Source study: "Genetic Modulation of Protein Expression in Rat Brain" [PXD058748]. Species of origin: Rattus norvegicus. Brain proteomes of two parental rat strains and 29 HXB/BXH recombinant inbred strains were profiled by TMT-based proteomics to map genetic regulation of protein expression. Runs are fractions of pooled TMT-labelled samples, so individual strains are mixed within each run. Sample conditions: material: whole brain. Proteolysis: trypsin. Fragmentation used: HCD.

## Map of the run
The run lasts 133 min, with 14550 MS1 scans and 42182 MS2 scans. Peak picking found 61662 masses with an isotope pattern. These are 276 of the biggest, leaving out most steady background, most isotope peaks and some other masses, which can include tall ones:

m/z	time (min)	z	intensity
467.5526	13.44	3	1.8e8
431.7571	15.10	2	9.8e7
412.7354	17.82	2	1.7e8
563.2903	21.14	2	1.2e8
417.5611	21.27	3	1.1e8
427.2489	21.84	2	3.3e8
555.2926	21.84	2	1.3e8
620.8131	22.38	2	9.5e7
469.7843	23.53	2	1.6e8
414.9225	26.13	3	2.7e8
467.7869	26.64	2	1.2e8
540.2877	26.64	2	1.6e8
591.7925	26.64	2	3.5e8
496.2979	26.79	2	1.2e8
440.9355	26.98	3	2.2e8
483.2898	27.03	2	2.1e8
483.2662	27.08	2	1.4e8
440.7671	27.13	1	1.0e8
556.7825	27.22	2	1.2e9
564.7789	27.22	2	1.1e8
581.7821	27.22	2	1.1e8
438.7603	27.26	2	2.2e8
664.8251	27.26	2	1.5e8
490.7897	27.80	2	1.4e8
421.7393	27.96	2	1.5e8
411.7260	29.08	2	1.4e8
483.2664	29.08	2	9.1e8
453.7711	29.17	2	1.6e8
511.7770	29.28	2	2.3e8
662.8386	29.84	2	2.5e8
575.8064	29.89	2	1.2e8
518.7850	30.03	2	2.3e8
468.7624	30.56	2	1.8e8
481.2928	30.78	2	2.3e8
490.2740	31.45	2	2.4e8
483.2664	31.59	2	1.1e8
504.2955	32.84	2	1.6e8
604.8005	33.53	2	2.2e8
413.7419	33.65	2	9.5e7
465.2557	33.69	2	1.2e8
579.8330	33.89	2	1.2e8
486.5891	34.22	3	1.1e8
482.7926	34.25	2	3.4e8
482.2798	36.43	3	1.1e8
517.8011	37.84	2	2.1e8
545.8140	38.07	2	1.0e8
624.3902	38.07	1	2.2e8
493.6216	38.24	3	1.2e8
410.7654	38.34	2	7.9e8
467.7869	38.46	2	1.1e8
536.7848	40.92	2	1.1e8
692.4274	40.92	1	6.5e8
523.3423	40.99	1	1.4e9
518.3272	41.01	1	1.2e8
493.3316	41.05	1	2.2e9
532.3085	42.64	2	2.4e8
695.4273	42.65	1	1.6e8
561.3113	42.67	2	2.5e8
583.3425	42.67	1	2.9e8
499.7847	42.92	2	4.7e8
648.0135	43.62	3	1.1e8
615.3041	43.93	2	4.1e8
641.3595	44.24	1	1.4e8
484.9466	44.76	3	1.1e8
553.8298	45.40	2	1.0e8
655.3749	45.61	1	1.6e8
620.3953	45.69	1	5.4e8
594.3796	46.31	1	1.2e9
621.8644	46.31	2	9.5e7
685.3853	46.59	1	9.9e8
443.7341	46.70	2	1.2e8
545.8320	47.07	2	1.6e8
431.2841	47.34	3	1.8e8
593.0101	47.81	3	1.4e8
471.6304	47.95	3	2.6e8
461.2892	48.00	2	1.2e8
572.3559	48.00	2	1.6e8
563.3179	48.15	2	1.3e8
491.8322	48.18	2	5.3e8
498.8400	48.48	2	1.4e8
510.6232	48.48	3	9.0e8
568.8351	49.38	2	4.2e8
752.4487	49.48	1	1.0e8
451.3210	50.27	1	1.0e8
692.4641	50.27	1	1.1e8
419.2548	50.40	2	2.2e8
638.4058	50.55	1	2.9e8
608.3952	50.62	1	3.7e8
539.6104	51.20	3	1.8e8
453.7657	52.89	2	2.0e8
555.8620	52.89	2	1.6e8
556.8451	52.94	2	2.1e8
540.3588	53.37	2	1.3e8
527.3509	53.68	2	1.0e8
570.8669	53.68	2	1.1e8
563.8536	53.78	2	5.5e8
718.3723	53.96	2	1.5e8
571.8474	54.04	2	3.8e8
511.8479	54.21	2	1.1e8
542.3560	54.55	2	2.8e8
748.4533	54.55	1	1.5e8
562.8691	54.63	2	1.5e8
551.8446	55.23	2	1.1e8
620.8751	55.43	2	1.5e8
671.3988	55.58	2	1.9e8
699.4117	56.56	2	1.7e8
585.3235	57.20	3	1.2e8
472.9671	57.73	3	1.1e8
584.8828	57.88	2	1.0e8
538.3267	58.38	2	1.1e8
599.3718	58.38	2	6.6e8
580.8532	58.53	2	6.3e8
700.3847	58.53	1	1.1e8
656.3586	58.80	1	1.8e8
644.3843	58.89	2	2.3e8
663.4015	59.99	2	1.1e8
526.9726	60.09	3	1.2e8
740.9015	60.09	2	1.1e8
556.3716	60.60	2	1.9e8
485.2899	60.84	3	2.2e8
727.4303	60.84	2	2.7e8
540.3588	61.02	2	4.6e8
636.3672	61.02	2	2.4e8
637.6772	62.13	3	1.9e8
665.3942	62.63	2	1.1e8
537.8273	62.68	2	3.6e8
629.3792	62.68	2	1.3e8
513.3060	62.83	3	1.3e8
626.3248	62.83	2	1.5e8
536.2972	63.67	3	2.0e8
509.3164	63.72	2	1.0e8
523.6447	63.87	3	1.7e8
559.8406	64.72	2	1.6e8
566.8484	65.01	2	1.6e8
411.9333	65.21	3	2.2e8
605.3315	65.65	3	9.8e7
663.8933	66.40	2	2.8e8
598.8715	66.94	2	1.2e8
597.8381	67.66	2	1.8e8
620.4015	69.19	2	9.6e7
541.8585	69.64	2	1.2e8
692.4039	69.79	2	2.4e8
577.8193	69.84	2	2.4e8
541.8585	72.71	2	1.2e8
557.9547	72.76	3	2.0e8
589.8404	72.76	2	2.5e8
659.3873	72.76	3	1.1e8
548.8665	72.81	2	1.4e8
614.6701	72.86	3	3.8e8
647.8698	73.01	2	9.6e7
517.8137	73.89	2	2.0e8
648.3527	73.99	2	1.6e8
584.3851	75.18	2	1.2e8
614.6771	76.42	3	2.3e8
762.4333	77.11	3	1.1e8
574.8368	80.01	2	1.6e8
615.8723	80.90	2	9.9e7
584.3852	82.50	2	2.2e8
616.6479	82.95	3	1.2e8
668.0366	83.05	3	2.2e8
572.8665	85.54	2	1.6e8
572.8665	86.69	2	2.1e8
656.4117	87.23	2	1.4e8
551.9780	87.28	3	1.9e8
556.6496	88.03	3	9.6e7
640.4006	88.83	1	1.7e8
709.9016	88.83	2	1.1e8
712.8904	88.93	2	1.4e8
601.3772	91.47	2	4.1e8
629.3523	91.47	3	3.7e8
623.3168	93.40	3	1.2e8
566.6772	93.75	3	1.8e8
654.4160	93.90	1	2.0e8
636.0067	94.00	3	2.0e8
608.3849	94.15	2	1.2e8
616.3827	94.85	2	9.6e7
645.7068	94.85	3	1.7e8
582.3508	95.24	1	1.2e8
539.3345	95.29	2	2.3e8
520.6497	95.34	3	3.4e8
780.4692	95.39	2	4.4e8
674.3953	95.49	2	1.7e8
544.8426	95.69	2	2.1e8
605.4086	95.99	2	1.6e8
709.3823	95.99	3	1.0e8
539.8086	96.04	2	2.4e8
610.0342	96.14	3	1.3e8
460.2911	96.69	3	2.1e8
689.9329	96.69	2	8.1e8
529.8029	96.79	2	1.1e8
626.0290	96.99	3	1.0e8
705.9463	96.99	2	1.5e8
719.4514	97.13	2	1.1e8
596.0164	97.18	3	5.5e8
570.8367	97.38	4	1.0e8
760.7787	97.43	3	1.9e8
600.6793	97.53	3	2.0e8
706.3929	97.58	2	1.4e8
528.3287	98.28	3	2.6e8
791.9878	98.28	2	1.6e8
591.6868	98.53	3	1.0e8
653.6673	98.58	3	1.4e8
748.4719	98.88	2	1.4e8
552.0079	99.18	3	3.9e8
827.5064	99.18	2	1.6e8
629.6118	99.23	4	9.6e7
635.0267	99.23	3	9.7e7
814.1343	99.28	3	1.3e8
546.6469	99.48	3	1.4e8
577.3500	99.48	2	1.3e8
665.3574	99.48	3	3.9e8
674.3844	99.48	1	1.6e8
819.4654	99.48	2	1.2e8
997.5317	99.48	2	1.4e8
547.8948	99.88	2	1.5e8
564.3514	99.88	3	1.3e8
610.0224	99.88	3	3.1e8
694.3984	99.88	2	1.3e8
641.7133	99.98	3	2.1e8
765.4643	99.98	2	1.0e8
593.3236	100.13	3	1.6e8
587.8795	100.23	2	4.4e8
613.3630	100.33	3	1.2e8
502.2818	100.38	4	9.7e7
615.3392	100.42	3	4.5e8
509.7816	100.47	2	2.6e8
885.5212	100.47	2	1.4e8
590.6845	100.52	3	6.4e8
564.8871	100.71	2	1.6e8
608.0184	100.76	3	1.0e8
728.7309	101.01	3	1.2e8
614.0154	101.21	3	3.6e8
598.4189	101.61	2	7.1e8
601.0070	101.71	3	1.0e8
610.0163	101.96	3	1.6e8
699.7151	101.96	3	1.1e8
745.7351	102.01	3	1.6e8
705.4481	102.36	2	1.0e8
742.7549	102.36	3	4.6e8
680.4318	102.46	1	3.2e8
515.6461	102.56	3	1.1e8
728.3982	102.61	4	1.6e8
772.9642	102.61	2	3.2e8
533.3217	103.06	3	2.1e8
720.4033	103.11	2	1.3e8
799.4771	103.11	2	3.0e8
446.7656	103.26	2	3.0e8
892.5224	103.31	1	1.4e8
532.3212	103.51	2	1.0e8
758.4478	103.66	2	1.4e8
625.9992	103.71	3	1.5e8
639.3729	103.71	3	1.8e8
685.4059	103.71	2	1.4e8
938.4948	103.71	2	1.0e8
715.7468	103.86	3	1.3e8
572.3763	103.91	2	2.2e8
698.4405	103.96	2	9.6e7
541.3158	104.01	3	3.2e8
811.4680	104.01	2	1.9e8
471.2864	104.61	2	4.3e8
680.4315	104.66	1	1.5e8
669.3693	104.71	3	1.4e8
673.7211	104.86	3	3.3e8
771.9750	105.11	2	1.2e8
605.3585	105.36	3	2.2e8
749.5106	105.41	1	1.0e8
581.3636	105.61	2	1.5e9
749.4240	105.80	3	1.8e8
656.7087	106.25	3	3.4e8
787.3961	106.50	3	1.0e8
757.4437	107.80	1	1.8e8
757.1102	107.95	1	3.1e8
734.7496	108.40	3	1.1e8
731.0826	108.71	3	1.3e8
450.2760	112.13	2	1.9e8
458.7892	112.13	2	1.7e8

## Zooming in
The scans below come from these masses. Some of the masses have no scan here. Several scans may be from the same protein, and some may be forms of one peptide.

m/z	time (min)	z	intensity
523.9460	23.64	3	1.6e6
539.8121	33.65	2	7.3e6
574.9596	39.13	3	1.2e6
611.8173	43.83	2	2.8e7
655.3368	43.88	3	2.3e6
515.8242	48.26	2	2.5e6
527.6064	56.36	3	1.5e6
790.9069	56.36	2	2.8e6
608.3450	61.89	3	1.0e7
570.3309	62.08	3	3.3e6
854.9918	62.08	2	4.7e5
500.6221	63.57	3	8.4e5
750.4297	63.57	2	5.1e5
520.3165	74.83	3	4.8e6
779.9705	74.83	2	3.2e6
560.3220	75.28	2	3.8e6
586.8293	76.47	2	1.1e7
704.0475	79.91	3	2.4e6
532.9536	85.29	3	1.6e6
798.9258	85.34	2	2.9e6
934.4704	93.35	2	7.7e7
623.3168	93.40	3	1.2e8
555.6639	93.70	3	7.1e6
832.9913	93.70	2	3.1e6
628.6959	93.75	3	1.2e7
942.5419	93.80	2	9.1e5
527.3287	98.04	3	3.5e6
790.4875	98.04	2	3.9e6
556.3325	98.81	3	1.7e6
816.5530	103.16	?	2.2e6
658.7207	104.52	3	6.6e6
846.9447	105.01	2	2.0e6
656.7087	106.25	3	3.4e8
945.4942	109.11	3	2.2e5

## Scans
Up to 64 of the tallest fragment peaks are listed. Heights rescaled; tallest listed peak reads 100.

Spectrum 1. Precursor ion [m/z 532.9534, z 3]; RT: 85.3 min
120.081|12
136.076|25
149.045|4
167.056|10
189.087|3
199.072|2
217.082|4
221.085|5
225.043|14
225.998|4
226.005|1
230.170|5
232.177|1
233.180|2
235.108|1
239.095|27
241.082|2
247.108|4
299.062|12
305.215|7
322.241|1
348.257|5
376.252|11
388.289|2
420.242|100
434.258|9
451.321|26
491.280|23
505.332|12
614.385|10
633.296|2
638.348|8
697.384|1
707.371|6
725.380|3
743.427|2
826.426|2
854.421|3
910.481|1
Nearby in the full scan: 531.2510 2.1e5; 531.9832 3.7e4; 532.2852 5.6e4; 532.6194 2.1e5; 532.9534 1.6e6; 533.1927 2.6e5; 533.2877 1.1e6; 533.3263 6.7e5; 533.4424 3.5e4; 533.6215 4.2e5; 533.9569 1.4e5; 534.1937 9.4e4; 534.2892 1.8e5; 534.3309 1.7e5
Sequences that fit:
  (+304.21)-ADFSEEYK(+304.21), probability 0.99
Annotated peaks:
m/z 451.321: y1
m/z 136.076: imm. Y
m/z 491.280: b2
m/z 120.081: imm. F
m/z 376.252: b1
m/z 614.385: y2
m/z 638.348: b3
m/z 305.215: whole tag
m/z 707.371: b4-H2O
m/z 348.257: a1
m/z 854.421: b5
m/z 725.380: b4
m/z 826.426: a5
m/z 743.427: y3
m/z 697.384: a4

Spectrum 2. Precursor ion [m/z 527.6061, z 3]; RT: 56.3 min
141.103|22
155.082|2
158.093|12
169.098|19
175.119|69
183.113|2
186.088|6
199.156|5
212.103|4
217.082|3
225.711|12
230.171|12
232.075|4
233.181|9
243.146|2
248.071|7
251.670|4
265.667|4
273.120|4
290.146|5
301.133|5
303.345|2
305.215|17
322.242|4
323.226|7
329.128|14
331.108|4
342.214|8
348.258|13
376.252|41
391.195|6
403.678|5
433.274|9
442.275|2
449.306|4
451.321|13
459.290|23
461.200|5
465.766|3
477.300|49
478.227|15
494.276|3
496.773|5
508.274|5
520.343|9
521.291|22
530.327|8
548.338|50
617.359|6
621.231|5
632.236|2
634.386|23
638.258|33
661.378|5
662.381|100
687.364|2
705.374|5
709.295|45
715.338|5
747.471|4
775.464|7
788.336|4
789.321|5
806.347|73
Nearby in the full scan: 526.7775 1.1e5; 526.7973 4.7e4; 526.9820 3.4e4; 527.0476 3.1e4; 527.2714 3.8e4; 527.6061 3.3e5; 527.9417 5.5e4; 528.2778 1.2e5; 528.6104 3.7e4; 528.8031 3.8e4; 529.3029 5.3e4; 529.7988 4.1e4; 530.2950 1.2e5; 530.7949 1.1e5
Sequences that fit:
  (+304.21)-ATANLPAC(+57.02)STDR, probability 0.99
Annotated peaks:
m/z 662.381: b4
m/z 806.347: y7
m/z 175.119: y1
m/z 548.338: b3
m/z 477.300: b2
m/z 709.295: y6
m/z 376.252: b1
m/z 638.258: y5
m/z 459.290: b2-H2O
m/z 634.386: a4
m/z 141.103: internal PA-CO
m/z 169.098: internal PA
m/z 305.215: whole tag
m/z 478.227: y4
m/z 329.128: internal PAC(+57.02)
m/z 348.258: a1
m/z 158.093: y1-NH3
m/z 520.343: a3
m/z 530.327: b3-H2O
m/z 248.071: internal C(+57.02)S
m/z 775.464: b5
m/z 186.088: internal AN
m/z 391.195: y3
m/z 621.231: y5-NH3
m/z 290.146: y2
m/z 461.200: y4-NH3
m/z 789.321: y7-NH3
m/z 403.678: y7++
m/z 747.471: a5
m/z 788.336: y7-H2O
m/z 232.075: internal AC(+57.02)
m/z 273.120: y2-NH3
m/z 449.306: a2
m/z 217.082: internal TD
m/z 632.236: internal PAC(+57.02)STD

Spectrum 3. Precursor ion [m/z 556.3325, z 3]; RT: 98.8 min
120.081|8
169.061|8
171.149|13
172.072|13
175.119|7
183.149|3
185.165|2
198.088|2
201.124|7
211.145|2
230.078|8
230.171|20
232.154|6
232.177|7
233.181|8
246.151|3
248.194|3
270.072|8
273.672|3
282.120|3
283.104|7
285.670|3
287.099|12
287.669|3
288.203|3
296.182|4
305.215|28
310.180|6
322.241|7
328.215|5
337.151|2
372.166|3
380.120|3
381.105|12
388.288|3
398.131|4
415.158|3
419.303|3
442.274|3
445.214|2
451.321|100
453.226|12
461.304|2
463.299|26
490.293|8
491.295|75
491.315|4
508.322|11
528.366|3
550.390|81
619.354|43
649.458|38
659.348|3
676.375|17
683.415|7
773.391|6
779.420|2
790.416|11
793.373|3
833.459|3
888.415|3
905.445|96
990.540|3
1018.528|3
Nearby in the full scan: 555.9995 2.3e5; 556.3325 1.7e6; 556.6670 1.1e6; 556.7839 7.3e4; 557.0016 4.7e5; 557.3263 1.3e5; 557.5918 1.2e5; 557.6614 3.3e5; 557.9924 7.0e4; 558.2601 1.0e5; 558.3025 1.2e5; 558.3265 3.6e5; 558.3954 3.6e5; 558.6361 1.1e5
Sequences that fit:
  (+304.21)-WQGNDIVVK(+304.21), probability 0.99
Annotated peaks:
m/z 451.321: y1
m/z 905.445: b5
m/z 550.390: y2
m/z 491.295: b1
m/z 619.354: b2
m/z 649.458: y3
m/z 305.215: whole tag
m/z 463.299: a1
m/z 676.375: b3
m/z 172.072: internal GN
m/z 287.099: internal GND
m/z 790.416: b4
m/z 230.078: internal ND
m/z 773.391: b4-NH3
m/z 1018.528: b6
m/z 888.415: b5-NH3
m/z 659.348: b3-NH3
m/z 415.158: internal QGND
m/z 990.540: a6

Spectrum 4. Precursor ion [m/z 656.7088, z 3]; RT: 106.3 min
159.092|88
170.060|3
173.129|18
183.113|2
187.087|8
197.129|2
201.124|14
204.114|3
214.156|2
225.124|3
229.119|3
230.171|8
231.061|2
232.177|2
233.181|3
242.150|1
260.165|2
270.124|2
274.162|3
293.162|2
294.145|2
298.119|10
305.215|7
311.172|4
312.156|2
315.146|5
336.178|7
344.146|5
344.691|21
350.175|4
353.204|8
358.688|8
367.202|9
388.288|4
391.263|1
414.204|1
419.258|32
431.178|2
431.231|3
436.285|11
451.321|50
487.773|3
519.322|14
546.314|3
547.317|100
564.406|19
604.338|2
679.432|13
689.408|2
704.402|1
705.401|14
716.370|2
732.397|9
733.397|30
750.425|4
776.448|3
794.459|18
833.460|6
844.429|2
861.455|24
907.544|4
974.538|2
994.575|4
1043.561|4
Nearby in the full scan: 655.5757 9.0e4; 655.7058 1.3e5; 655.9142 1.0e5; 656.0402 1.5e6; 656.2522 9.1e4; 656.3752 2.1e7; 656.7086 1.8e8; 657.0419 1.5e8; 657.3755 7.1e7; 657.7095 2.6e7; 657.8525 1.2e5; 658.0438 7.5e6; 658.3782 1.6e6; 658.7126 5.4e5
Sequences that fit:
  (+304.21)-NQWQLSLDDLK(+304.21), probability 0.99
Annotated peaks:
m/z 547.317: b2
m/z 159.092: imm. W
m/z 451.321: y1
m/z 419.258: b1
m/z 733.397: b3
m/z 861.455: b4
m/z 564.406: y2
m/z 794.459: y4
m/z 173.129: internal LS-CO
m/z 201.124: internal LS
m/z 705.401: a3
m/z 519.322: a2
m/z 679.432: y3
m/z 305.215: whole tag
m/z 833.460: a4
m/z 315.146: internal QW
m/z 344.146: internal LDD
m/z 994.575: y6
m/z 907.544: y5
m/z 1043.561: b6-H2O
m/z 229.119: internal LD
m/z 776.448: y4-H2O
m/z 974.538: b5
m/z 431.178: internal SLDD
m/z 183.113: internal LS-H2O
m/z 231.061: internal DD
m/z 214.156: internal QL-CO
m/z 716.370: b3-NH3
m/z 844.429: b4-NH3
m/z 242.150: internal QL
m/z 391.263: a1

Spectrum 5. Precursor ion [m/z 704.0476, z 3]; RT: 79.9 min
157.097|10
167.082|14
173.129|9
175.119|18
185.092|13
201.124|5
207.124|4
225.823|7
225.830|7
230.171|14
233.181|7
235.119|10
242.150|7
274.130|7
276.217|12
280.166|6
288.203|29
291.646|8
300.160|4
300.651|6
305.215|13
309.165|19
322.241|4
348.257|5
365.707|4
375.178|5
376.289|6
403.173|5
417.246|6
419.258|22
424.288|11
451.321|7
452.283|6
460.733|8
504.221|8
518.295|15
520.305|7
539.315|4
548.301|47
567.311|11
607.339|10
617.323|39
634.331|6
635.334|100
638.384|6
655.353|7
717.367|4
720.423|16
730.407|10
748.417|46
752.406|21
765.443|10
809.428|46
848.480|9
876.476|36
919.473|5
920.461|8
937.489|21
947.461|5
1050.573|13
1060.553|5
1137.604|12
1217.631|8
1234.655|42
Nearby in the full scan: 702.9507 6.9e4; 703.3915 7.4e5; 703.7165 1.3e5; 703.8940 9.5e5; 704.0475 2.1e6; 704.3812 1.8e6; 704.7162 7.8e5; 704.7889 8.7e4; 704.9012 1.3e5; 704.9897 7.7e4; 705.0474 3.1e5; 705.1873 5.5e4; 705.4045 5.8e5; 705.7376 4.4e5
Sequences that fit:
  (+304.21)-NESLQPSLQGPHTELR, probability 0.99
Annotated peaks:
m/z 635.334: b3
m/z 548.301: b2
m/z 809.428: y7
m/z 748.417: b4
m/z 1234.655: y11
m/z 617.323: b3-H2O
m/z 876.476: b5
m/z 288.203: y2
m/z 419.258: b1
m/z 752.406: y6
m/z 937.489: y8
m/z 175.119: y1
m/z 720.423: a4
m/z 518.295: y4
m/z 167.082: internal PS-H2O
m/z 305.215: whole tag
m/z 185.092: internal PS
m/z 1050.573: y9
m/z 1137.604: y10
m/z 235.119: internal PH
m/z 730.407: b4-H2O
m/z 607.339: a3
m/z 157.097: internal PS-CO
m/z 848.480: a5
m/z 173.129: internal SL-CO
m/z 920.461: y8-NH3
m/z 1217.631: y11-NH3
m/z 460.733: y8-NH3++
m/z 520.305: a2
m/z 655.353: y5
m/z 242.150: internal LQ
m/z 417.246: y3
m/z 1060.553: b7
m/z 201.124: internal SL
m/z 919.473: y8-H2O
m/z 207.124: internal PH-CO

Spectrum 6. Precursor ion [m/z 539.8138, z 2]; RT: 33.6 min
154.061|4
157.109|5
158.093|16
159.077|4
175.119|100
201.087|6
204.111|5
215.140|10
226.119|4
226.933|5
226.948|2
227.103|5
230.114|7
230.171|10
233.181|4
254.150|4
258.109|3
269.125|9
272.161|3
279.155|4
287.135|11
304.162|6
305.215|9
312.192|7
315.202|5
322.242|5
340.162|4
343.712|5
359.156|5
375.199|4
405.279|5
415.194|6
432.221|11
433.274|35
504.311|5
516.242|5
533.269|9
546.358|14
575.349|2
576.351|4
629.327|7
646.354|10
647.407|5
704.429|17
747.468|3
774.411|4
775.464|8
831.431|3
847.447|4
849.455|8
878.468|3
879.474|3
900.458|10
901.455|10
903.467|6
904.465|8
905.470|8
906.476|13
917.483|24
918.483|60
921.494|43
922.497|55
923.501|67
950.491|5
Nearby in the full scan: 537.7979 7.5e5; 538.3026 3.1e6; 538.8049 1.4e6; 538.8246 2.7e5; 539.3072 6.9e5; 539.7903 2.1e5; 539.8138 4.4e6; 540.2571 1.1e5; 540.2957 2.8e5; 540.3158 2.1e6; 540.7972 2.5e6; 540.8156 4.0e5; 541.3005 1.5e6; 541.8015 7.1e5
Sequences that fit:
  (+304.21)-QLTGAER, probability 0.90
Annotated peaks:
m/z 175.119: y1
m/z 433.274: b1
m/z 704.429: b4
m/z 158.093: y1-NH3
m/z 546.358: b2
m/z 432.221: y4
m/z 287.135: y2-NH3
m/z 646.354: y6
m/z 305.215: whole tag
m/z 533.269: y5
m/z 775.464: b5
m/z 629.327: y6-NH3
m/z 230.114: internal TGA
m/z 304.162: y2
m/z 415.194: y4-NH3
m/z 516.242: y5-NH3
m/z 359.156: internal TGAE
m/z 647.407: b3
m/z 405.279: a1
m/z 157.109: y1-H2O
m/z 375.199: y3
m/z 254.150: internal LTG-H2O
m/z 747.468: a5
m/z 272.161: internal LTG
m/z 258.109: internal GAE

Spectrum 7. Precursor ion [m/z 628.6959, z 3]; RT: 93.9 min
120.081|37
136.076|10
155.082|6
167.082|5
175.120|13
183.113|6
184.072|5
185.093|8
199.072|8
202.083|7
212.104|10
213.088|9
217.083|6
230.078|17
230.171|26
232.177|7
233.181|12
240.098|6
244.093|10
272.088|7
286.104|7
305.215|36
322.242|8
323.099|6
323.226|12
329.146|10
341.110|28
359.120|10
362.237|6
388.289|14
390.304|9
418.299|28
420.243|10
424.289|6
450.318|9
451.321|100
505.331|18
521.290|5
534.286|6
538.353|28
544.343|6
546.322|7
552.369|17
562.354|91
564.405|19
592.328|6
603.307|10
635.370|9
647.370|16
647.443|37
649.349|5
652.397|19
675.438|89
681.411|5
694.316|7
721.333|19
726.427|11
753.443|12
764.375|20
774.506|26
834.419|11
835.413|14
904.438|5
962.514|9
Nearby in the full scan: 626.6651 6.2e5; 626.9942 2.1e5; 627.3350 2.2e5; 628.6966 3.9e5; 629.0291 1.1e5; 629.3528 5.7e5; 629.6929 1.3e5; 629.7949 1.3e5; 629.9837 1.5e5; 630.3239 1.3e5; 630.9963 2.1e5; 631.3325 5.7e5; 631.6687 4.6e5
Sequences that fit:
  (+304.21)-LSGIVNDQTNSK(+304.21), probability 0.99
Annotated peaks:
m/z 451.321: y1
m/z 562.354: b3
m/z 675.438: b4
m/z 647.443: a4
m/z 305.215: whole tag
m/z 418.299: b1
m/z 538.353: y2
m/z 774.506: b5
m/z 652.397: y3
m/z 505.331: b2
m/z 230.078: internal ND
m/z 753.443: y4
m/z 244.093: internal DQ
m/z 329.146: internal VND
m/z 390.304: a1
m/z 635.370: y3-NH3
m/z 202.083: internal NS
m/z 544.343: b3-H2O
m/z 184.072: internal NS-H2O

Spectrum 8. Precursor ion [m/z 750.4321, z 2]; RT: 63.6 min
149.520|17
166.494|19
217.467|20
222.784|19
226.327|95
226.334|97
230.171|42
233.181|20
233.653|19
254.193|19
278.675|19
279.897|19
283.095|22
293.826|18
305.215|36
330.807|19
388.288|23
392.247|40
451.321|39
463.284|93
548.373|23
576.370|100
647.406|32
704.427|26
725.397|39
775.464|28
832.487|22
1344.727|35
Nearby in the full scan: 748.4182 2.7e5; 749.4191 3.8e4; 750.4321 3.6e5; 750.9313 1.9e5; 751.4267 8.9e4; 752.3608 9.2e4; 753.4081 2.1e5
Sequences that fit:
  (+304.21)-SALAGAGGC(+57.02)K(+304.21), probability 0.99
Annotated peaks:
m/z 576.370: b3
m/z 463.284: b2
m/z 392.247: b1
m/z 451.321: y1
m/z 725.397: y4
m/z 305.215: whole tag
m/z 647.406: b4
m/z 775.464: b6
m/z 704.427: b5
m/z 548.373: a3
m/z 832.487: b7

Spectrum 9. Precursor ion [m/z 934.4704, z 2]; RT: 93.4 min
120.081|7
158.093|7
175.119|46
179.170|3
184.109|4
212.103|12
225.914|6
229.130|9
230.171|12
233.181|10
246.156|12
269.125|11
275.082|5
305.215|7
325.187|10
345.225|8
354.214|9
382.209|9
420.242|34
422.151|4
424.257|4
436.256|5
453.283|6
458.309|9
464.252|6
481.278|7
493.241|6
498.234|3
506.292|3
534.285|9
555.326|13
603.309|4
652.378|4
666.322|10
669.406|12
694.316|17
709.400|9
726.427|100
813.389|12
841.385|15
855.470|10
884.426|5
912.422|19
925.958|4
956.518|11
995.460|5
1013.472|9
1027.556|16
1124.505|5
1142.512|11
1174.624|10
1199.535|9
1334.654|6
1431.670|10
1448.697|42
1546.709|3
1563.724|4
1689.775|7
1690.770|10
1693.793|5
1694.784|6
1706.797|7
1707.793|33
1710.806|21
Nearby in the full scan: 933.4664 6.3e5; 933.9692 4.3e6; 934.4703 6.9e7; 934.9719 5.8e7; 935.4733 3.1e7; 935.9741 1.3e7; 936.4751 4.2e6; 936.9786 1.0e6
Sequences that fit:
  (+304.21)-DNC(+57.02)FATEGPNLVAR, probability 0.99
Annotated peaks:
m/z 726.427: y7
m/z 175.119: y1
m/z 1448.697: y13
m/z 420.242: b1
m/z 912.422: b5
m/z 694.316: b3
m/z 1027.556: y10
m/z 841.385: b4
m/z 555.326: y5-NH3
m/z 669.406: y6
m/z 246.156: y2
m/z 212.103: internal PN
m/z 813.389: a4
m/z 956.518: y9
m/z 1142.512: b7
m/z 269.125: internal GPN
m/z 666.322: a3
m/z 855.470: y8
m/z 1431.670: y13-NH3
m/z 325.187: internal PNL
m/z 1174.624: y11
m/z 534.285: b2
m/z 1013.472: b6
m/z 1199.535: b8
m/z 458.309: y4
m/z 709.400: y7-NH3
m/z 229.130: y2-NH3
m/z 382.209: internal GPNL
m/z 345.225: y3
m/z 158.093: y1-NH3
m/z 305.215: whole tag
m/z 120.081: imm. F
m/z 1334.654: y12
m/z 275.082: internal NC(+57.02)
m/z 995.460: b6-H2O
m/z 884.426: a5
m/z 1124.505: b7-H2O
m/z 652.378: y6-NH3
m/z 184.109: internal PN-CO
m/z 422.151: internal NC(+57.02)F
m/z 424.257: internal PNLV
m/z 925.958: p-NH3++
m/z 506.292: a2

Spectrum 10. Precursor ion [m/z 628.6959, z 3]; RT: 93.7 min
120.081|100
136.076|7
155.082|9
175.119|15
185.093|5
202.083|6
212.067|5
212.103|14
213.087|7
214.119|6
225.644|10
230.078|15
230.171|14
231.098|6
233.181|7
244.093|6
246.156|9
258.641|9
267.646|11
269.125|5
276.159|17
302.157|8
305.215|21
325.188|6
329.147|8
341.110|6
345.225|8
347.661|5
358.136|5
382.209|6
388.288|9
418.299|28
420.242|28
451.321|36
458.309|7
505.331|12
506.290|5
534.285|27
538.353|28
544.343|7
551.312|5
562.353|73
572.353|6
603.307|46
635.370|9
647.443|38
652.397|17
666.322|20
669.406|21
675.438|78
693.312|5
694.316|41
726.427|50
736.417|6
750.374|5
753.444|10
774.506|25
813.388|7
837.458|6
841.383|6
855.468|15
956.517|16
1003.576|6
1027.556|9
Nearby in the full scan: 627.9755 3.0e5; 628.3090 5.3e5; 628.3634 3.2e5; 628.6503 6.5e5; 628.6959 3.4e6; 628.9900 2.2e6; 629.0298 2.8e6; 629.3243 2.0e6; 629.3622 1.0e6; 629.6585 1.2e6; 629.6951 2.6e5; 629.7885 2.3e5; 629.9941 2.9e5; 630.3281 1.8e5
The same precursor as scan 7 and at about the same time. Shared peaks include that scan's b2, b3, b4, b5, y1, y2, y3 and y4.
Sequences that fit:
  (+304.21)-LSGIVNDQTNSK(+304.21), probability 0.99
Annotated peaks:
m/z 675.438: b4
m/z 562.353: b3
m/z 647.443: a4
m/z 451.321: y1
m/z 538.353: y2
m/z 418.299: b1
m/z 774.506: b5
m/z 305.215: whole tag
m/z 652.397: y3
m/z 505.331: b2
m/z 753.444: y4
m/z 635.370: y3-NH3
m/z 329.147: internal VND
m/z 544.343: b3-H2O
m/z 736.417: y4-NH3
m/z 1003.576: b7
m/z 358.136: internal NDQ

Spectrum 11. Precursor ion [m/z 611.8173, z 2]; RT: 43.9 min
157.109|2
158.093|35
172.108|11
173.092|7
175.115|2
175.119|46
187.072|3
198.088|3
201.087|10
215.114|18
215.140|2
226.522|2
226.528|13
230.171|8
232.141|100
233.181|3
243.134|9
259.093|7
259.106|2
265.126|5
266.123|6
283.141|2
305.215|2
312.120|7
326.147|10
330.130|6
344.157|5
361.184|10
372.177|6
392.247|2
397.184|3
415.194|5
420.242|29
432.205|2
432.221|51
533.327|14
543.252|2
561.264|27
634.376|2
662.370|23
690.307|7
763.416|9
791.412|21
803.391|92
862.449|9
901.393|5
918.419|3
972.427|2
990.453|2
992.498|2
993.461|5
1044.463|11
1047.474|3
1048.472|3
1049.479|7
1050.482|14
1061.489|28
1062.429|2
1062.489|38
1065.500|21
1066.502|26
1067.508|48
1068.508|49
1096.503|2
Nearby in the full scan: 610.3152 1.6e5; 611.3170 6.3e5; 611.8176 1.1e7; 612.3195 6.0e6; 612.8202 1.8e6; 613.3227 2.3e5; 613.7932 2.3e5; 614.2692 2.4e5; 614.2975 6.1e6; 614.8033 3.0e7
Sequences that fit:
  (+304.21)-DLEEAEGR, probability 0.99
Annotated peaks:
m/z 232.141: y2
m/z 803.391: y7
m/z 432.221: y4
m/z 175.119: y1
m/z 158.093: y1-NH3
m/z 420.242: b1
m/z 561.264: y5
m/z 662.370: b3
m/z 791.412: b4
m/z 215.114: y2-NH3
m/z 533.327: b2
m/z 201.087: internal EA
m/z 361.184: y3
m/z 243.134: internal LE
m/z 862.449: b5
m/z 763.416: a4
m/z 259.093: internal EE
m/z 173.092: internal EA-CO
m/z 312.120: internal EEA-H2O
m/z 690.307: y6
m/z 372.177: internal LEE
m/z 330.130: internal EEA
m/z 415.194: y4-NH3
m/z 344.157: y3-NH3
m/z 187.072: internal EG
m/z 157.109: y1-H2O
m/z 634.376: a3
m/z 543.252: y5-H2O
m/z 305.215: whole tag
m/z 392.247: a1
m/z 215.140: internal LE-CO

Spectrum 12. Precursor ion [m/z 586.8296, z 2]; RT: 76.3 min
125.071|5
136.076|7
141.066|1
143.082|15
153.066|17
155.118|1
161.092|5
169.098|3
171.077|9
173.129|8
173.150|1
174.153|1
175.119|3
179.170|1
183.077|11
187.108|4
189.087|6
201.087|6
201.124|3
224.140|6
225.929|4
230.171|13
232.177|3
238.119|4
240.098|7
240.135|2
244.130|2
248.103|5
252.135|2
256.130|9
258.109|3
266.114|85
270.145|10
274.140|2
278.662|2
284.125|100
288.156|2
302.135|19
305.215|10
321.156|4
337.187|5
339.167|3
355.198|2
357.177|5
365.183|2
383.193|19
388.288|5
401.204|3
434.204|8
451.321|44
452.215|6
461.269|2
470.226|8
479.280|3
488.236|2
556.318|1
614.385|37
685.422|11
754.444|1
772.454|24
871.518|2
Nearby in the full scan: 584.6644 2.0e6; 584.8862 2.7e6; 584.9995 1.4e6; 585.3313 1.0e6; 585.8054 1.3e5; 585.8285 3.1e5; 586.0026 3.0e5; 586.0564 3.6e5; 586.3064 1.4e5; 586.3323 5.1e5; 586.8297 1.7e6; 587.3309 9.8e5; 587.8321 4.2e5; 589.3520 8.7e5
Sequences that fit:
  (+42.01)-ASTVSAYK(+304.21), probability 0.99
Annotated peaks:
m/z 284.125: b3-H2O
m/z 451.321: y1
m/z 614.385: y2
m/z 772.454: y4
m/z 383.193: b4-H2O
m/z 302.135: b3
m/z 183.077: b2-H2O
m/z 685.422: y3
m/z 305.215: whole tag
m/z 270.145: internal STV-H2O
m/z 171.077: internal ST-H2O
m/z 470.226: b5-H2O
m/z 173.129: internal TV-CO
m/z 136.076: imm. Y
m/z 201.087: b2
m/z 189.087: internal ST
m/z 161.092: internal ST-CO
m/z 187.108: internal VS
m/z 169.098: internal VS-H2O
m/z 401.204: b4
m/z 201.124: internal TV
m/z 288.156: internal STV
m/z 871.518: y5
m/z 488.236: b5
m/z 274.140: a3
m/z 754.444: y4-H2O

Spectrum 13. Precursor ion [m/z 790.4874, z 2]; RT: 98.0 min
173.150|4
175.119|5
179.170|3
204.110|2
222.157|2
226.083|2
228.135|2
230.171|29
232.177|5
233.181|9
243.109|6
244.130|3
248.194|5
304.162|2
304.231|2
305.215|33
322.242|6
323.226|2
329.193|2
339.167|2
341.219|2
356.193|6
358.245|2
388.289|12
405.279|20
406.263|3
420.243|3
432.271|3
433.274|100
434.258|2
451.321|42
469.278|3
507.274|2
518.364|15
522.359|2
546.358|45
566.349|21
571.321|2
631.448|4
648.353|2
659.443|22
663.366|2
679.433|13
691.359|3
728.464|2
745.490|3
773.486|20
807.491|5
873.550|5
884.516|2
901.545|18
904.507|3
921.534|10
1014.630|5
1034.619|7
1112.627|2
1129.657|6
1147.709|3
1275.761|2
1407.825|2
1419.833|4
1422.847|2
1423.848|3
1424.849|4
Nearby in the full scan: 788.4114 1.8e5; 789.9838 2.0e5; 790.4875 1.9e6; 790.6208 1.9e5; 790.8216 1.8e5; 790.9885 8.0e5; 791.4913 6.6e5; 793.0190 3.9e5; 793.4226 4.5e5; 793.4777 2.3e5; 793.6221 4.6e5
Sequences that fit:
  (+304.21)-QILNQIDK(+304.21), probability 0.99
Annotated peaks:
m/z 433.274: b1
m/z 546.358: b2
m/z 451.321: y1
m/z 305.215: whole tag
m/z 659.443: b3
m/z 566.349: y2
m/z 405.279: a1
m/z 773.486: b4
m/z 901.545: b5
m/z 518.364: a2
m/z 679.433: y3
m/z 921.534: y5
m/z 1034.619: y6
m/z 356.193: internal LNQ
m/z 1129.657: b7
m/z 243.109: internal NQ
m/z 807.491: y4
m/z 1014.630: b6
m/z 873.550: a5
m/z 631.448: a3
m/z 469.278: internal ILNQ
m/z 745.490: a4
m/z 1147.709: y7
m/z 904.507: y5-NH3
m/z 1112.627: b7-NH3
m/z 341.219: internal ILN
m/z 884.516: b5-NH3
m/z 228.135: internal LN

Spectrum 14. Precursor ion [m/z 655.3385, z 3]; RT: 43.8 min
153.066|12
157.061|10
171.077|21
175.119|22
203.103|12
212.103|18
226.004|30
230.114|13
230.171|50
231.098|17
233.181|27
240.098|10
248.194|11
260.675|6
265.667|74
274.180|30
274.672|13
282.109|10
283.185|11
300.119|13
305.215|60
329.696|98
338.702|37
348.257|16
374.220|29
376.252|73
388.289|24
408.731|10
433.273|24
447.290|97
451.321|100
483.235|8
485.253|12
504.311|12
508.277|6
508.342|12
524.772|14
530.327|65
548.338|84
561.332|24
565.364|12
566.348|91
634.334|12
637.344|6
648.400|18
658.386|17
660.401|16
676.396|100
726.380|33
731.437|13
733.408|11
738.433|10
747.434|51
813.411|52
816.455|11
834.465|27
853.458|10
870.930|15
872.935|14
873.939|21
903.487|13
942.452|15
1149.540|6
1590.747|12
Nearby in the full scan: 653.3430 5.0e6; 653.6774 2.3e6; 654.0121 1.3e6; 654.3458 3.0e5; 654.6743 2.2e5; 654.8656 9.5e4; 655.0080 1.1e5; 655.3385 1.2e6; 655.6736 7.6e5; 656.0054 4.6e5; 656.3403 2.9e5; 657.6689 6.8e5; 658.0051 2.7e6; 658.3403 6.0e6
Sequences that fit:
  (+304.21)-AATQASSTESC(+57.02)DK(+304.21), probability 0.99
Annotated peaks:
m/z 451.321: y1
m/z 676.396: b4
m/z 447.290: b2
m/z 566.348: y2
m/z 548.338: b3
m/z 376.252: b1
m/z 530.327: b3-H2O
m/z 305.215: whole tag
m/z 813.411: y4
m/z 747.434: b5
m/z 726.380: y3
m/z 834.465: b6
m/z 212.103: internal TQ-H2O
m/z 648.400: a4
m/z 658.386: b4-H2O
m/z 231.098: internal TE
m/z 348.257: a1
m/z 942.452: y5
m/z 274.672: y2-H2O++
m/z 230.114: internal TQ
m/z 903.487: b7-H2O
m/z 203.103: internal TE-CO
m/z 816.455: b6-H2O

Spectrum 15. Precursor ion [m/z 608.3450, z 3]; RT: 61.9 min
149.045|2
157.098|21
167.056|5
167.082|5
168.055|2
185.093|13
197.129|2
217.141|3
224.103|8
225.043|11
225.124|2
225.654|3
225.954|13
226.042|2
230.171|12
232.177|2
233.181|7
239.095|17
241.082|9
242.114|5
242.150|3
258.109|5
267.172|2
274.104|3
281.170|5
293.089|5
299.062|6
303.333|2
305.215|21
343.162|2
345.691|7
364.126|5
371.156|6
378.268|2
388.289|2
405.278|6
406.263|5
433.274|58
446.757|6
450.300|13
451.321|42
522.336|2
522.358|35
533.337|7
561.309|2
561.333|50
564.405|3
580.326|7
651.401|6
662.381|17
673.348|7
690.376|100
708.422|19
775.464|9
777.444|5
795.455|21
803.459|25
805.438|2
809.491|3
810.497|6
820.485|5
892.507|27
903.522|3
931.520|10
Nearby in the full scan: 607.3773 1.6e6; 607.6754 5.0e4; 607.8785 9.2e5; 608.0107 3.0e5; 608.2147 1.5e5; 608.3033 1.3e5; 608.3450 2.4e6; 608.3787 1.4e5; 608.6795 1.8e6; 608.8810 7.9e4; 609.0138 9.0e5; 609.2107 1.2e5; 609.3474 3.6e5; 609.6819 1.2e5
Sequences that fit:
  (+304.21)-QQELQPSGEAK(+304.21), probability 0.99
Annotated peaks:
m/z 690.376: b3
m/z 433.274: b1
m/z 561.333: b2
m/z 451.321: y1
m/z 522.358: y2
m/z 892.507: y6
m/z 803.459: b4
m/z 157.098: internal PS-CO
m/z 795.455: y5
m/z 305.215: whole tag
m/z 708.422: y4
m/z 662.381: a3
m/z 185.093: internal PS
m/z 931.520: b5
m/z 775.464: a4
m/z 224.103: internal PSG-H2O
m/z 673.348: b3-NH3
m/z 533.337: a2
m/z 446.757: y6++
m/z 405.278: a1
m/z 371.156: internal PSGE
m/z 651.401: y3
m/z 777.444: y5-H2O
m/z 167.082: internal PS-H2O
m/z 242.114: internal PSG
m/z 258.109: internal QE
m/z 274.104: internal SGE
m/z 242.150: internal LQ
m/z 903.522: a5

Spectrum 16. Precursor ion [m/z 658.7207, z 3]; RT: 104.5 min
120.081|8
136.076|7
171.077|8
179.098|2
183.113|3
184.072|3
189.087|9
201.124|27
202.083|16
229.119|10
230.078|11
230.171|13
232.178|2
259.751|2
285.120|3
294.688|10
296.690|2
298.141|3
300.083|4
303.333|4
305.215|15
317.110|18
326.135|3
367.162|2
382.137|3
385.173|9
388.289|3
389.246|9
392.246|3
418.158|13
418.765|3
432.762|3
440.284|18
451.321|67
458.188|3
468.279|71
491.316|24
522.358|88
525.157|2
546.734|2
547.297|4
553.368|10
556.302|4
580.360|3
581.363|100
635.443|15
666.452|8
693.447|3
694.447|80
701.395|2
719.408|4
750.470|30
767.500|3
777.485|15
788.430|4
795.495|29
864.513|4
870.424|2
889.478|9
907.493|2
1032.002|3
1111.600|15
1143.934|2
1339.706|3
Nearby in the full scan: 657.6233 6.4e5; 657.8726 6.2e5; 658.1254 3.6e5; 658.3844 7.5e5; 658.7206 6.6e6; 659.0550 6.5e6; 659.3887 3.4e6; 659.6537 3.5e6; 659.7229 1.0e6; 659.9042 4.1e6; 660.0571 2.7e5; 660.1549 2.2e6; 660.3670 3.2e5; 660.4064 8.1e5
Sequences that fit:
  (+304.21)-YILTSNDIDIAK(+304.21), probability 0.99
Annotated peaks:
m/z 581.363: b2
m/z 522.358: y2
m/z 694.447: b3
m/z 468.279: b1
m/z 451.321: y1
m/z 750.470: y4
m/z 795.495: b4
m/z 201.124: internal DI-CO
m/z 440.284: a1
m/z 317.110: internal SND
m/z 202.083: internal SN
m/z 1111.600: b7
m/z 305.215: whole tag
m/z 777.485: b4-H2O
m/z 635.443: y3
m/z 418.158: internal TSND
m/z 230.078: internal ND
m/z 553.368: a2
m/z 229.119: internal DI
m/z 189.087: internal TS
m/z 171.077: internal TS-H2O
m/z 666.452: a3
m/z 136.076: imm. Y
m/z 864.513: b5-H2O
m/z 458.188: internal NDID
m/z 184.072: internal SN-H2O
m/z 1339.706: b9
m/z 767.500: a4

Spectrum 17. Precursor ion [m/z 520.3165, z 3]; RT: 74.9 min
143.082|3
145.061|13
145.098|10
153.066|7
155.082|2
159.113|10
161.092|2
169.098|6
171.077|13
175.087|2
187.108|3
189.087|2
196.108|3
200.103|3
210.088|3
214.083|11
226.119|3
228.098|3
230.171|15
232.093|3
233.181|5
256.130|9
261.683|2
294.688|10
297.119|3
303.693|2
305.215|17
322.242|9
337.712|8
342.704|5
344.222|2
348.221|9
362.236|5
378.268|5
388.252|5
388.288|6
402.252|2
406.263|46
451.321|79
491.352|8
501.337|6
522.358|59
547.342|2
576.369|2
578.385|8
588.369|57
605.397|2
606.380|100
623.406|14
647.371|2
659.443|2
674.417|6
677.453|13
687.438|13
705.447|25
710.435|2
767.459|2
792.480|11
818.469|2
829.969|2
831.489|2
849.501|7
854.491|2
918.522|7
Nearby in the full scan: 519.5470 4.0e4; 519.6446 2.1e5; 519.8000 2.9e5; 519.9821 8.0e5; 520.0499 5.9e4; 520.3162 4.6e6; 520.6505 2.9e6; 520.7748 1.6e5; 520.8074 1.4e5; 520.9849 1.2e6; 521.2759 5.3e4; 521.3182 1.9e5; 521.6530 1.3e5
Sequences that fit:
  (+304.21)-TISVSGSTAK(+304.21), probability 0.99
Annotated peaks:
m/z 606.380: b3
m/z 451.321: y1
m/z 522.358: y2
m/z 588.369: b3-H2O
m/z 406.263: b1
m/z 705.447: b4
m/z 305.215: whole tag
m/z 623.406: y3
m/z 145.061: internal SG
m/z 687.438: b4-H2O
m/z 171.077: internal ST-H2O
m/z 677.453: a4
m/z 214.083: internal SGS-H2O
m/z 792.480: b5
m/z 159.113: internal SV-CO
m/z 491.352: a2
m/z 578.385: a3
m/z 849.501: b6
m/z 918.522: b7-H2O
m/z 501.337: b2-H2O
m/z 169.098: internal SV-H2O
m/z 378.268: a1
m/z 187.108: internal SV
m/z 232.093: internal SGS
m/z 303.693: y3-NH3++
m/z 854.491: y6
m/z 767.459: y5
m/z 261.683: y2++
m/z 605.397: y3-H2O
m/z 189.087: internal ST
m/z 831.489: b6-H2O
m/z 161.092: internal ST-CO
m/z 710.435: y4

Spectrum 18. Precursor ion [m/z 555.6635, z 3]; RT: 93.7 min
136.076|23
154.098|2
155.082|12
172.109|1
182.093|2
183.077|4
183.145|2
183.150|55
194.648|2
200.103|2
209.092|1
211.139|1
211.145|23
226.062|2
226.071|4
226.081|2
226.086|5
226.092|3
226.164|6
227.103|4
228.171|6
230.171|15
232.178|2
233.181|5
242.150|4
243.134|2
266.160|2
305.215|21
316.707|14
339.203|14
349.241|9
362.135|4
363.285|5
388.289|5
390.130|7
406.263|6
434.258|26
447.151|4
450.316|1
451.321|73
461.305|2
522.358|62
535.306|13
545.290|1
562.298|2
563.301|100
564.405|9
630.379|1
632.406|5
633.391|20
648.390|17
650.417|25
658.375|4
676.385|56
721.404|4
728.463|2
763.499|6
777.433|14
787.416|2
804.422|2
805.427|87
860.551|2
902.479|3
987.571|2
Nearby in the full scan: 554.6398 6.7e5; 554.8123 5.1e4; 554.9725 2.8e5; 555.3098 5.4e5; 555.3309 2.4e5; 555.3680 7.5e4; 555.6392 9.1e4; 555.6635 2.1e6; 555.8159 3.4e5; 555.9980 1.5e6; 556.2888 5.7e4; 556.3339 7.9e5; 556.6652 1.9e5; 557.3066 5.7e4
Sequences that fit:
  (+304.21)-EEIEPLQAK(+304.21), probability 0.99
Annotated peaks:
m/z 563.301: b2
m/z 805.427: b4
m/z 451.321: y1
m/z 522.358: y2
m/z 676.385: b3
m/z 183.150: internal PL-CO
m/z 434.258: b1
m/z 650.417: y3
m/z 211.145: internal PL
m/z 305.215: whole tag
m/z 633.391: y3-NH3
m/z 648.390: a3
m/z 777.433: a4
m/z 339.203: internal PLQ
m/z 535.306: a2
m/z 226.164: y1++
m/z 406.263: a1
m/z 763.499: y4
m/z 632.406: y3-H2O
m/z 242.150: internal LQ
m/z 227.103: internal EP
m/z 658.375: b3-H2O
m/z 902.479: b5
m/z 243.134: internal EI
m/z 787.416: b4-H2O
m/z 860.551: y5
m/z 200.103: internal QA
m/z 172.109: internal QA-CO
m/z 545.290: b2-H2O
m/z 209.092: internal EP-H2O

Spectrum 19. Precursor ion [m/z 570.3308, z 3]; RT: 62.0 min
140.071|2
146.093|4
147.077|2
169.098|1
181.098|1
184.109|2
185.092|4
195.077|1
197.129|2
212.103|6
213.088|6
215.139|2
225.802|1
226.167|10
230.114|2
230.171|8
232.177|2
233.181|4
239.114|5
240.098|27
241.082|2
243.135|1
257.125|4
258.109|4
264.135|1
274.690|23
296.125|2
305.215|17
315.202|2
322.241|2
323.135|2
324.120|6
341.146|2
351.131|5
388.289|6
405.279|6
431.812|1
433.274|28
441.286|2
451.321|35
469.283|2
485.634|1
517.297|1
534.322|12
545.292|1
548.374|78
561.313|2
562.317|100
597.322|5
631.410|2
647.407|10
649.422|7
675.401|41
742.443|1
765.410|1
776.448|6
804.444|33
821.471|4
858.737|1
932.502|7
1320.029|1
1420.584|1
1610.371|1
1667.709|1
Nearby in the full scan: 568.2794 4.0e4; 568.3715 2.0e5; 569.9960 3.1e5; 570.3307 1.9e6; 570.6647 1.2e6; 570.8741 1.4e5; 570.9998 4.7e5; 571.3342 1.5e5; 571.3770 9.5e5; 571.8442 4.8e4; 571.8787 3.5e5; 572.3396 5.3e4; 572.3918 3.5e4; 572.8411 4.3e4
Sequences that fit:
  (+304.21)-QEIEQQTPK(+304.21), probability 0.99
Annotated peaks:
m/z 562.317: b2
m/z 548.374: y2
m/z 675.401: b3
m/z 451.321: y1
m/z 804.444: b4
m/z 433.274: b1
m/z 240.098: internal EQ-H2O
m/z 274.690: y2++
m/z 305.215: whole tag
m/z 534.322: a2
m/z 647.407: a3
m/z 226.167: y1++
m/z 649.422: y3
m/z 932.502: b5
m/z 405.279: a1
m/z 212.103: internal QT-H2O
m/z 776.448: a4
m/z 258.109: internal EQ
m/z 257.125: internal QQ
m/z 215.139: internal EI-CO
m/z 230.114: internal QT
m/z 631.410: y3-H2O
m/z 243.135: internal EI
m/z 545.292: b2-NH3

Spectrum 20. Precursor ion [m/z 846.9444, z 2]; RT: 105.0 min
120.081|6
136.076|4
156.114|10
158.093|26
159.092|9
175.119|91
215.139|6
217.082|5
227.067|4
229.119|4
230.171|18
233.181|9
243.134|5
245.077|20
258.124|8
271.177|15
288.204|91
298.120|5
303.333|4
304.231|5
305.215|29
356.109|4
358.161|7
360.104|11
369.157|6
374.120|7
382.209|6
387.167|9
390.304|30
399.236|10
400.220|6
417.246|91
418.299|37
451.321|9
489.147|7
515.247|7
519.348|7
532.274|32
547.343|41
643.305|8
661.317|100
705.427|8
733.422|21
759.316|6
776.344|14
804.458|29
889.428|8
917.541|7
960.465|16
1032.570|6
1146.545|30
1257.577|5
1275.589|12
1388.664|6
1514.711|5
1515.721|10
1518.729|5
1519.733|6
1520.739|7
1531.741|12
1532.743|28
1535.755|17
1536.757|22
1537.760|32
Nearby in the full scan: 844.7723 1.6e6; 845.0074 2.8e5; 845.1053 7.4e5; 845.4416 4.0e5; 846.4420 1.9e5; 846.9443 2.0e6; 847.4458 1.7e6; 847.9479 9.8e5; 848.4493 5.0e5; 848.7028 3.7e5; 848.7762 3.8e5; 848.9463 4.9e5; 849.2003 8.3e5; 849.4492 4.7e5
Sequences that fit:
  (+304.21)-LEWAIDEDELR, probability 0.99
Annotated peaks:
m/z 661.317: y5
m/z 175.119: y1
m/z 417.246: y3
m/z 288.204: y2
m/z 547.343: b2
m/z 418.299: b1
m/z 532.274: y4
m/z 390.304: a1
m/z 1146.545: y9
m/z 305.215: whole tag
m/z 804.458: b4
m/z 158.093: y1-NH3
m/z 733.422: b3
m/z 245.077: internal DE
m/z 960.465: y8
m/z 271.177: y2-NH3
m/z 776.344: y6
m/z 1275.589: y10
m/z 360.104: internal DED
m/z 399.236: y3-H2O
m/z 387.167: internal EWA
m/z 159.092: imm. W
m/z 889.428: y7
m/z 258.124: internal WA
m/z 643.305: y5-H2O
m/z 705.427: a3
m/z 374.120: internal EDE
m/z 917.541: b5
m/z 515.247: y4-NH3
m/z 489.147: internal DEDE
m/z 358.161: internal IDE
m/z 519.348: a2
m/z 759.316: y6-NH3
m/z 1032.570: b6
m/z 400.220: y3-NH3
m/z 369.157: internal EWA-H2O
m/z 215.139: internal EL-CO
m/z 217.082: internal DE-CO
m/z 243.134: internal EL
m/z 1257.577: y10-H2O
m/z 227.067: internal DE-H2O
m/z 229.119: internal ID
m/z 356.109: internal EDE-H2O

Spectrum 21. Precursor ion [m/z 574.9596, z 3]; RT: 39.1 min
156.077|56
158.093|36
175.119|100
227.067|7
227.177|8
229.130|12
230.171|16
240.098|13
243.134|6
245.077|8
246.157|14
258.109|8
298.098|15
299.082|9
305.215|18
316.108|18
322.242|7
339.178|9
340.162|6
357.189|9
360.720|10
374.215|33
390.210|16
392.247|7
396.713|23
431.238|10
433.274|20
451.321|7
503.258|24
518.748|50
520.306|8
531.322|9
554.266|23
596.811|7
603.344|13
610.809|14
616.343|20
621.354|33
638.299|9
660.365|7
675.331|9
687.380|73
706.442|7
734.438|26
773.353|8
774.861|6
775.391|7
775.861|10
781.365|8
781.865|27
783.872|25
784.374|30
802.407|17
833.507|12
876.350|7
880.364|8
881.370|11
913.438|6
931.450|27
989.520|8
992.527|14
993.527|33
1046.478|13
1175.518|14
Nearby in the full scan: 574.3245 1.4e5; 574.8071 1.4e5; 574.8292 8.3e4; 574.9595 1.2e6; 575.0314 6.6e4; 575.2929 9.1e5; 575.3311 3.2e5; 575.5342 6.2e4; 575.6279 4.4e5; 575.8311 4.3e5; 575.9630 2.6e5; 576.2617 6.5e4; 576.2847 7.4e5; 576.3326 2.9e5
Sequences that fit:
  (+304.21)-SREDEDALEQAR, probability 0.99
Annotated peaks:
m/z 175.119: y1
m/z 687.380: y6
m/z 518.748: b6++
m/z 158.093: y1-NH3
m/z 374.215: y3
m/z 931.450: y8
m/z 503.258: y4
m/z 554.266: b7++
m/z 396.713: b4++
m/z 616.343: y5
m/z 305.215: whole tag
m/z 802.407: y7
m/z 246.157: y2
m/z 1175.518: y10
m/z 610.809: b8++
m/z 240.098: internal EQ-H2O
m/z 1046.478: y9
m/z 229.130: y2-NH3
m/z 357.189: y3-NH3
m/z 675.331: b9++
m/z 531.322: b2-NH3
m/z 245.077: internal ED
m/z 258.109: internal EQ
m/z 392.247: b1
m/z 227.067: internal ED-H2O
m/z 660.365: b3-NH3
m/z 775.391: b4-NH3
m/z 913.438: y8-H2O
m/z 243.134: internal LE

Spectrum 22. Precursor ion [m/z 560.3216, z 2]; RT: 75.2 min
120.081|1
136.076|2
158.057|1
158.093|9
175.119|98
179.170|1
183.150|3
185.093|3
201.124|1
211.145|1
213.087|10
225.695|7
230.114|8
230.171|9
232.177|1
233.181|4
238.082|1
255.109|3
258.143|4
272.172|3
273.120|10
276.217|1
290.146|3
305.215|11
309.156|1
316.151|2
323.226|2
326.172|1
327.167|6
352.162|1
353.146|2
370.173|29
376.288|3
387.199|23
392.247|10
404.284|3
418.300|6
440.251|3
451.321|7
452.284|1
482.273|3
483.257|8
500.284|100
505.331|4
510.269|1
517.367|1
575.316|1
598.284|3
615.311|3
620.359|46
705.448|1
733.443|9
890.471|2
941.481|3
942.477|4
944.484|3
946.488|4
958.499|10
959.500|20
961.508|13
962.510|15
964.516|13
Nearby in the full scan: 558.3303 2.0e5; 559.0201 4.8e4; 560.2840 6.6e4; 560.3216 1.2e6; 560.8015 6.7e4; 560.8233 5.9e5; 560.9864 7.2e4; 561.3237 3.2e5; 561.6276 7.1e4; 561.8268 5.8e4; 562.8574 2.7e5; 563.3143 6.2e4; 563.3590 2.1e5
Sequences that fit:
  (+304.21)-SLDLPDR, probability 0.90
Annotated peaks:
m/z 500.284: y4
m/z 175.119: y1
m/z 620.359: b3
m/z 370.173: y3-NH3
m/z 387.199: y3
m/z 305.215: whole tag
m/z 273.120: y2-NH3
m/z 213.087: internal PD
m/z 392.247: b1
m/z 158.093: y1-NH3
m/z 733.443: b4
m/z 483.257: y4-NH3
m/z 505.331: b2
m/z 185.093: internal PD-CO
m/z 290.146: y2
m/z 482.273: y4-H2O
m/z 615.311: y5
m/z 598.284: y5-NH3
m/z 183.150: internal LP-CO
m/z 705.448: a4
m/z 211.145: internal LP
m/z 326.172: internal DLP

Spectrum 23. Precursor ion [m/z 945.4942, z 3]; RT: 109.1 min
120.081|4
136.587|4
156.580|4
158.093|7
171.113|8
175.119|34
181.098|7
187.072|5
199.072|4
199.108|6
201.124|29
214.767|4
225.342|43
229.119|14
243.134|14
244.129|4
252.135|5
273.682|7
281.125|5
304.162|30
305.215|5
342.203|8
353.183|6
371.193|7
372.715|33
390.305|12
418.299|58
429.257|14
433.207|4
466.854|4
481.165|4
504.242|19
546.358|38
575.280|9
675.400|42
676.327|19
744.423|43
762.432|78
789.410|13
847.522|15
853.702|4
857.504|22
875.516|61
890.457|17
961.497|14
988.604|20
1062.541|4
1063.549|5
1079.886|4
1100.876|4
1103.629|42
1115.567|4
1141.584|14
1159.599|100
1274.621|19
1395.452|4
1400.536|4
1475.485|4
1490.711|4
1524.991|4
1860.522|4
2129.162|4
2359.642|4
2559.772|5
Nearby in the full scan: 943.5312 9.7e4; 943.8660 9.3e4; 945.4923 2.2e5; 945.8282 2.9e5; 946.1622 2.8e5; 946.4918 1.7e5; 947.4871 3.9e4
Sequences that fit:
  (+304.21)-IQESLIDLEGSADPTATLTAAEER, probability 0.99
Annotated peaks:
m/z 1159.599: y11
m/z 762.432: b4
m/z 875.516: b5
m/z 418.299: b1
m/z 744.423: b4-H2O
m/z 1103.629: b7
m/z 675.400: b3
m/z 546.358: b2
m/z 175.119: y1
m/z 304.162: y2
m/z 201.124: internal SL
m/z 857.504: b5-H2O
m/z 988.604: b6
m/z 676.327: y6
m/z 504.242: y4
m/z 1274.621: y12
m/z 890.457: y8
m/z 847.522: a5
m/z 229.119: internal ID
m/z 1141.584: y11-H2O
m/z 961.497: y9
m/z 243.134: internal LE
m/z 789.410: y7
m/z 390.305: a1
m/z 575.280: y5
m/z 171.113: internal PT-CO
m/z 342.203: internal LID
m/z 371.193: internal PTAT
m/z 181.098: internal PT-H2O
m/z 158.093: y1-NH3
m/z 199.108: internal PT
m/z 305.215: whole tag
m/z 1063.549: y10 isotope
m/z 187.072: internal EG
m/z 1062.541: y10
m/z 433.207: y3
m/z 244.129: internal TAA

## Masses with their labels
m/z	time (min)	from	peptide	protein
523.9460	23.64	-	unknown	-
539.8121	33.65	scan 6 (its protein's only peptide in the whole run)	(+304.21)-QLTGAER	Nos1ap (rests on one peptide)
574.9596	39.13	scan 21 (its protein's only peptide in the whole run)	(+304.21)-SREDEDALEQAR	Brd4 (rests on one peptide)
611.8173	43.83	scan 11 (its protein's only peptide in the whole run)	(+304.21)-DLEEAEGR	Aldh18a1 (rests on one peptide)
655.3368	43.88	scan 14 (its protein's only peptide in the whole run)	(+304.21)-AATQASSTESC(+57.02)DK(+304.21)	Tmpo (rests on one peptide)
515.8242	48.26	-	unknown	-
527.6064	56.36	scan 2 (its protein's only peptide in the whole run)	(+304.21)-ATANLPAC(+57.02)STDR	Ubac1 (rests on one peptide)
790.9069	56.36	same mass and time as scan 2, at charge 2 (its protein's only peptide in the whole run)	(+304.21)-ATANLPAC(+57.02)STDR	Ubac1 (rests on one peptide)
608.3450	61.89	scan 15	(+304.21)-QQELQPSGEAK(+304.21)	Dst
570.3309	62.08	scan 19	(+304.21)-QEIEQQTPK(+304.21)	Dst
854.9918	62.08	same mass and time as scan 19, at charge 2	(+304.21)-QEIEQQTPK(+304.21)	Dst
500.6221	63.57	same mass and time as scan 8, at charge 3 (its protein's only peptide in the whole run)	(+304.21)-SALAGAGGC(+57.02)K(+304.21)	Dennd4b (rests on one peptide)
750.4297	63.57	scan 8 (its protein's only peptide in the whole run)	(+304.21)-SALAGAGGC(+57.02)K(+304.21)	Dennd4b (rests on one peptide)
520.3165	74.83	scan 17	(+304.21)-TISVSGSTAK(+304.21)	Dmxl2
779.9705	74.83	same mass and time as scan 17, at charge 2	(+304.21)-TISVSGSTAK(+304.21)	Dmxl2
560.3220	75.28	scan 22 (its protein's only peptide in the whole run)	(+304.21)-SLDLPDR	Dlgap2 (rests on one peptide)
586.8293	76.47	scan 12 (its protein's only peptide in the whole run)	(+42.01)-ASTVSAYK(+304.21)	Stmn3 (rests on one peptide)
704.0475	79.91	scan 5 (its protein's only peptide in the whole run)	(+304.21)-NESLQPSLQGPHTELR	Klhl22 (rests on one peptide)
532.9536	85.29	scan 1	(+304.21)-ADFSEEYK(+304.21)	Cnp
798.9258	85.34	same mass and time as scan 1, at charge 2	(+304.21)-ADFSEEYK(+304.21)	Cnp
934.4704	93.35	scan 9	(+304.21)-DNC(+57.02)FATEGPNLVAR	Alb
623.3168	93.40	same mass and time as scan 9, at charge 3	(+304.21)-DNC(+57.02)FATEGPNLVAR	Alb
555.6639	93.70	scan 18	(+304.21)-EEIEPLQAK(+304.21)	Dst
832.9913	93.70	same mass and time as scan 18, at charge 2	(+304.21)-EEIEPLQAK(+304.21)	Dst
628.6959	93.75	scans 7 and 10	(+304.21)-LSGIVNDQTNSK(+304.21)	Dmxl2
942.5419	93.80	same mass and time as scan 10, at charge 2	(+304.21)-LSGIVNDQTNSK(+304.21)	Dmxl2
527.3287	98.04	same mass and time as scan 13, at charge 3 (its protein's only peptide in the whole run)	(+304.21)-QILNQIDK(+304.21)	Ahsg (rests on one peptide)
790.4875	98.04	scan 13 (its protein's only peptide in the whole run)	(+304.21)-QILNQIDK(+304.21)	Ahsg (rests on one peptide)
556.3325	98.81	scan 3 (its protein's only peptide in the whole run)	(+304.21)-WQGNDIVVK(+304.21)	Ilk (rests on one peptide)
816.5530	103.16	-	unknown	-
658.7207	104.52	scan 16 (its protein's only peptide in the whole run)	(+304.21)-YILTSNDIDIAK(+304.21)	Apod (rests on one peptide)
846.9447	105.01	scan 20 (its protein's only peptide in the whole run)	(+304.21)-LEWAIDEDELR	Psd2 (rests on one peptide)
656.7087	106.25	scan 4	(+304.21)-NQWQLSLDDLK(+304.21)	Cnp
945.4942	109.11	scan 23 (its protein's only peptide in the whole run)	(+304.21)-IQESLIDLEGSADPTATLTAAEER	Vps50 (rests on one peptide)

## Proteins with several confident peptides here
- Scans 1 and 4: 2 peptides of 2',3'-cyclic-nucleotide 3'-phosphodiesterase (Cnp, P13233). These scans cover residues 94-101 and 164-174 of its 420 residues.
- Scans 7, 10 and 17: 2 peptides of Dmx-like 2 (Dmxl2, A0A8I5ZMW1). These scans cover residues 1199-1210 and 1399-1408 of its 3035 residues.
- Scans 15, 18 and 19: 3 peptides of Dystonin (Dst, A0A8I5ZQD4). These scans cover residues 1712-1722, 4877-4885 and 5423-5431 of its 7701 residues.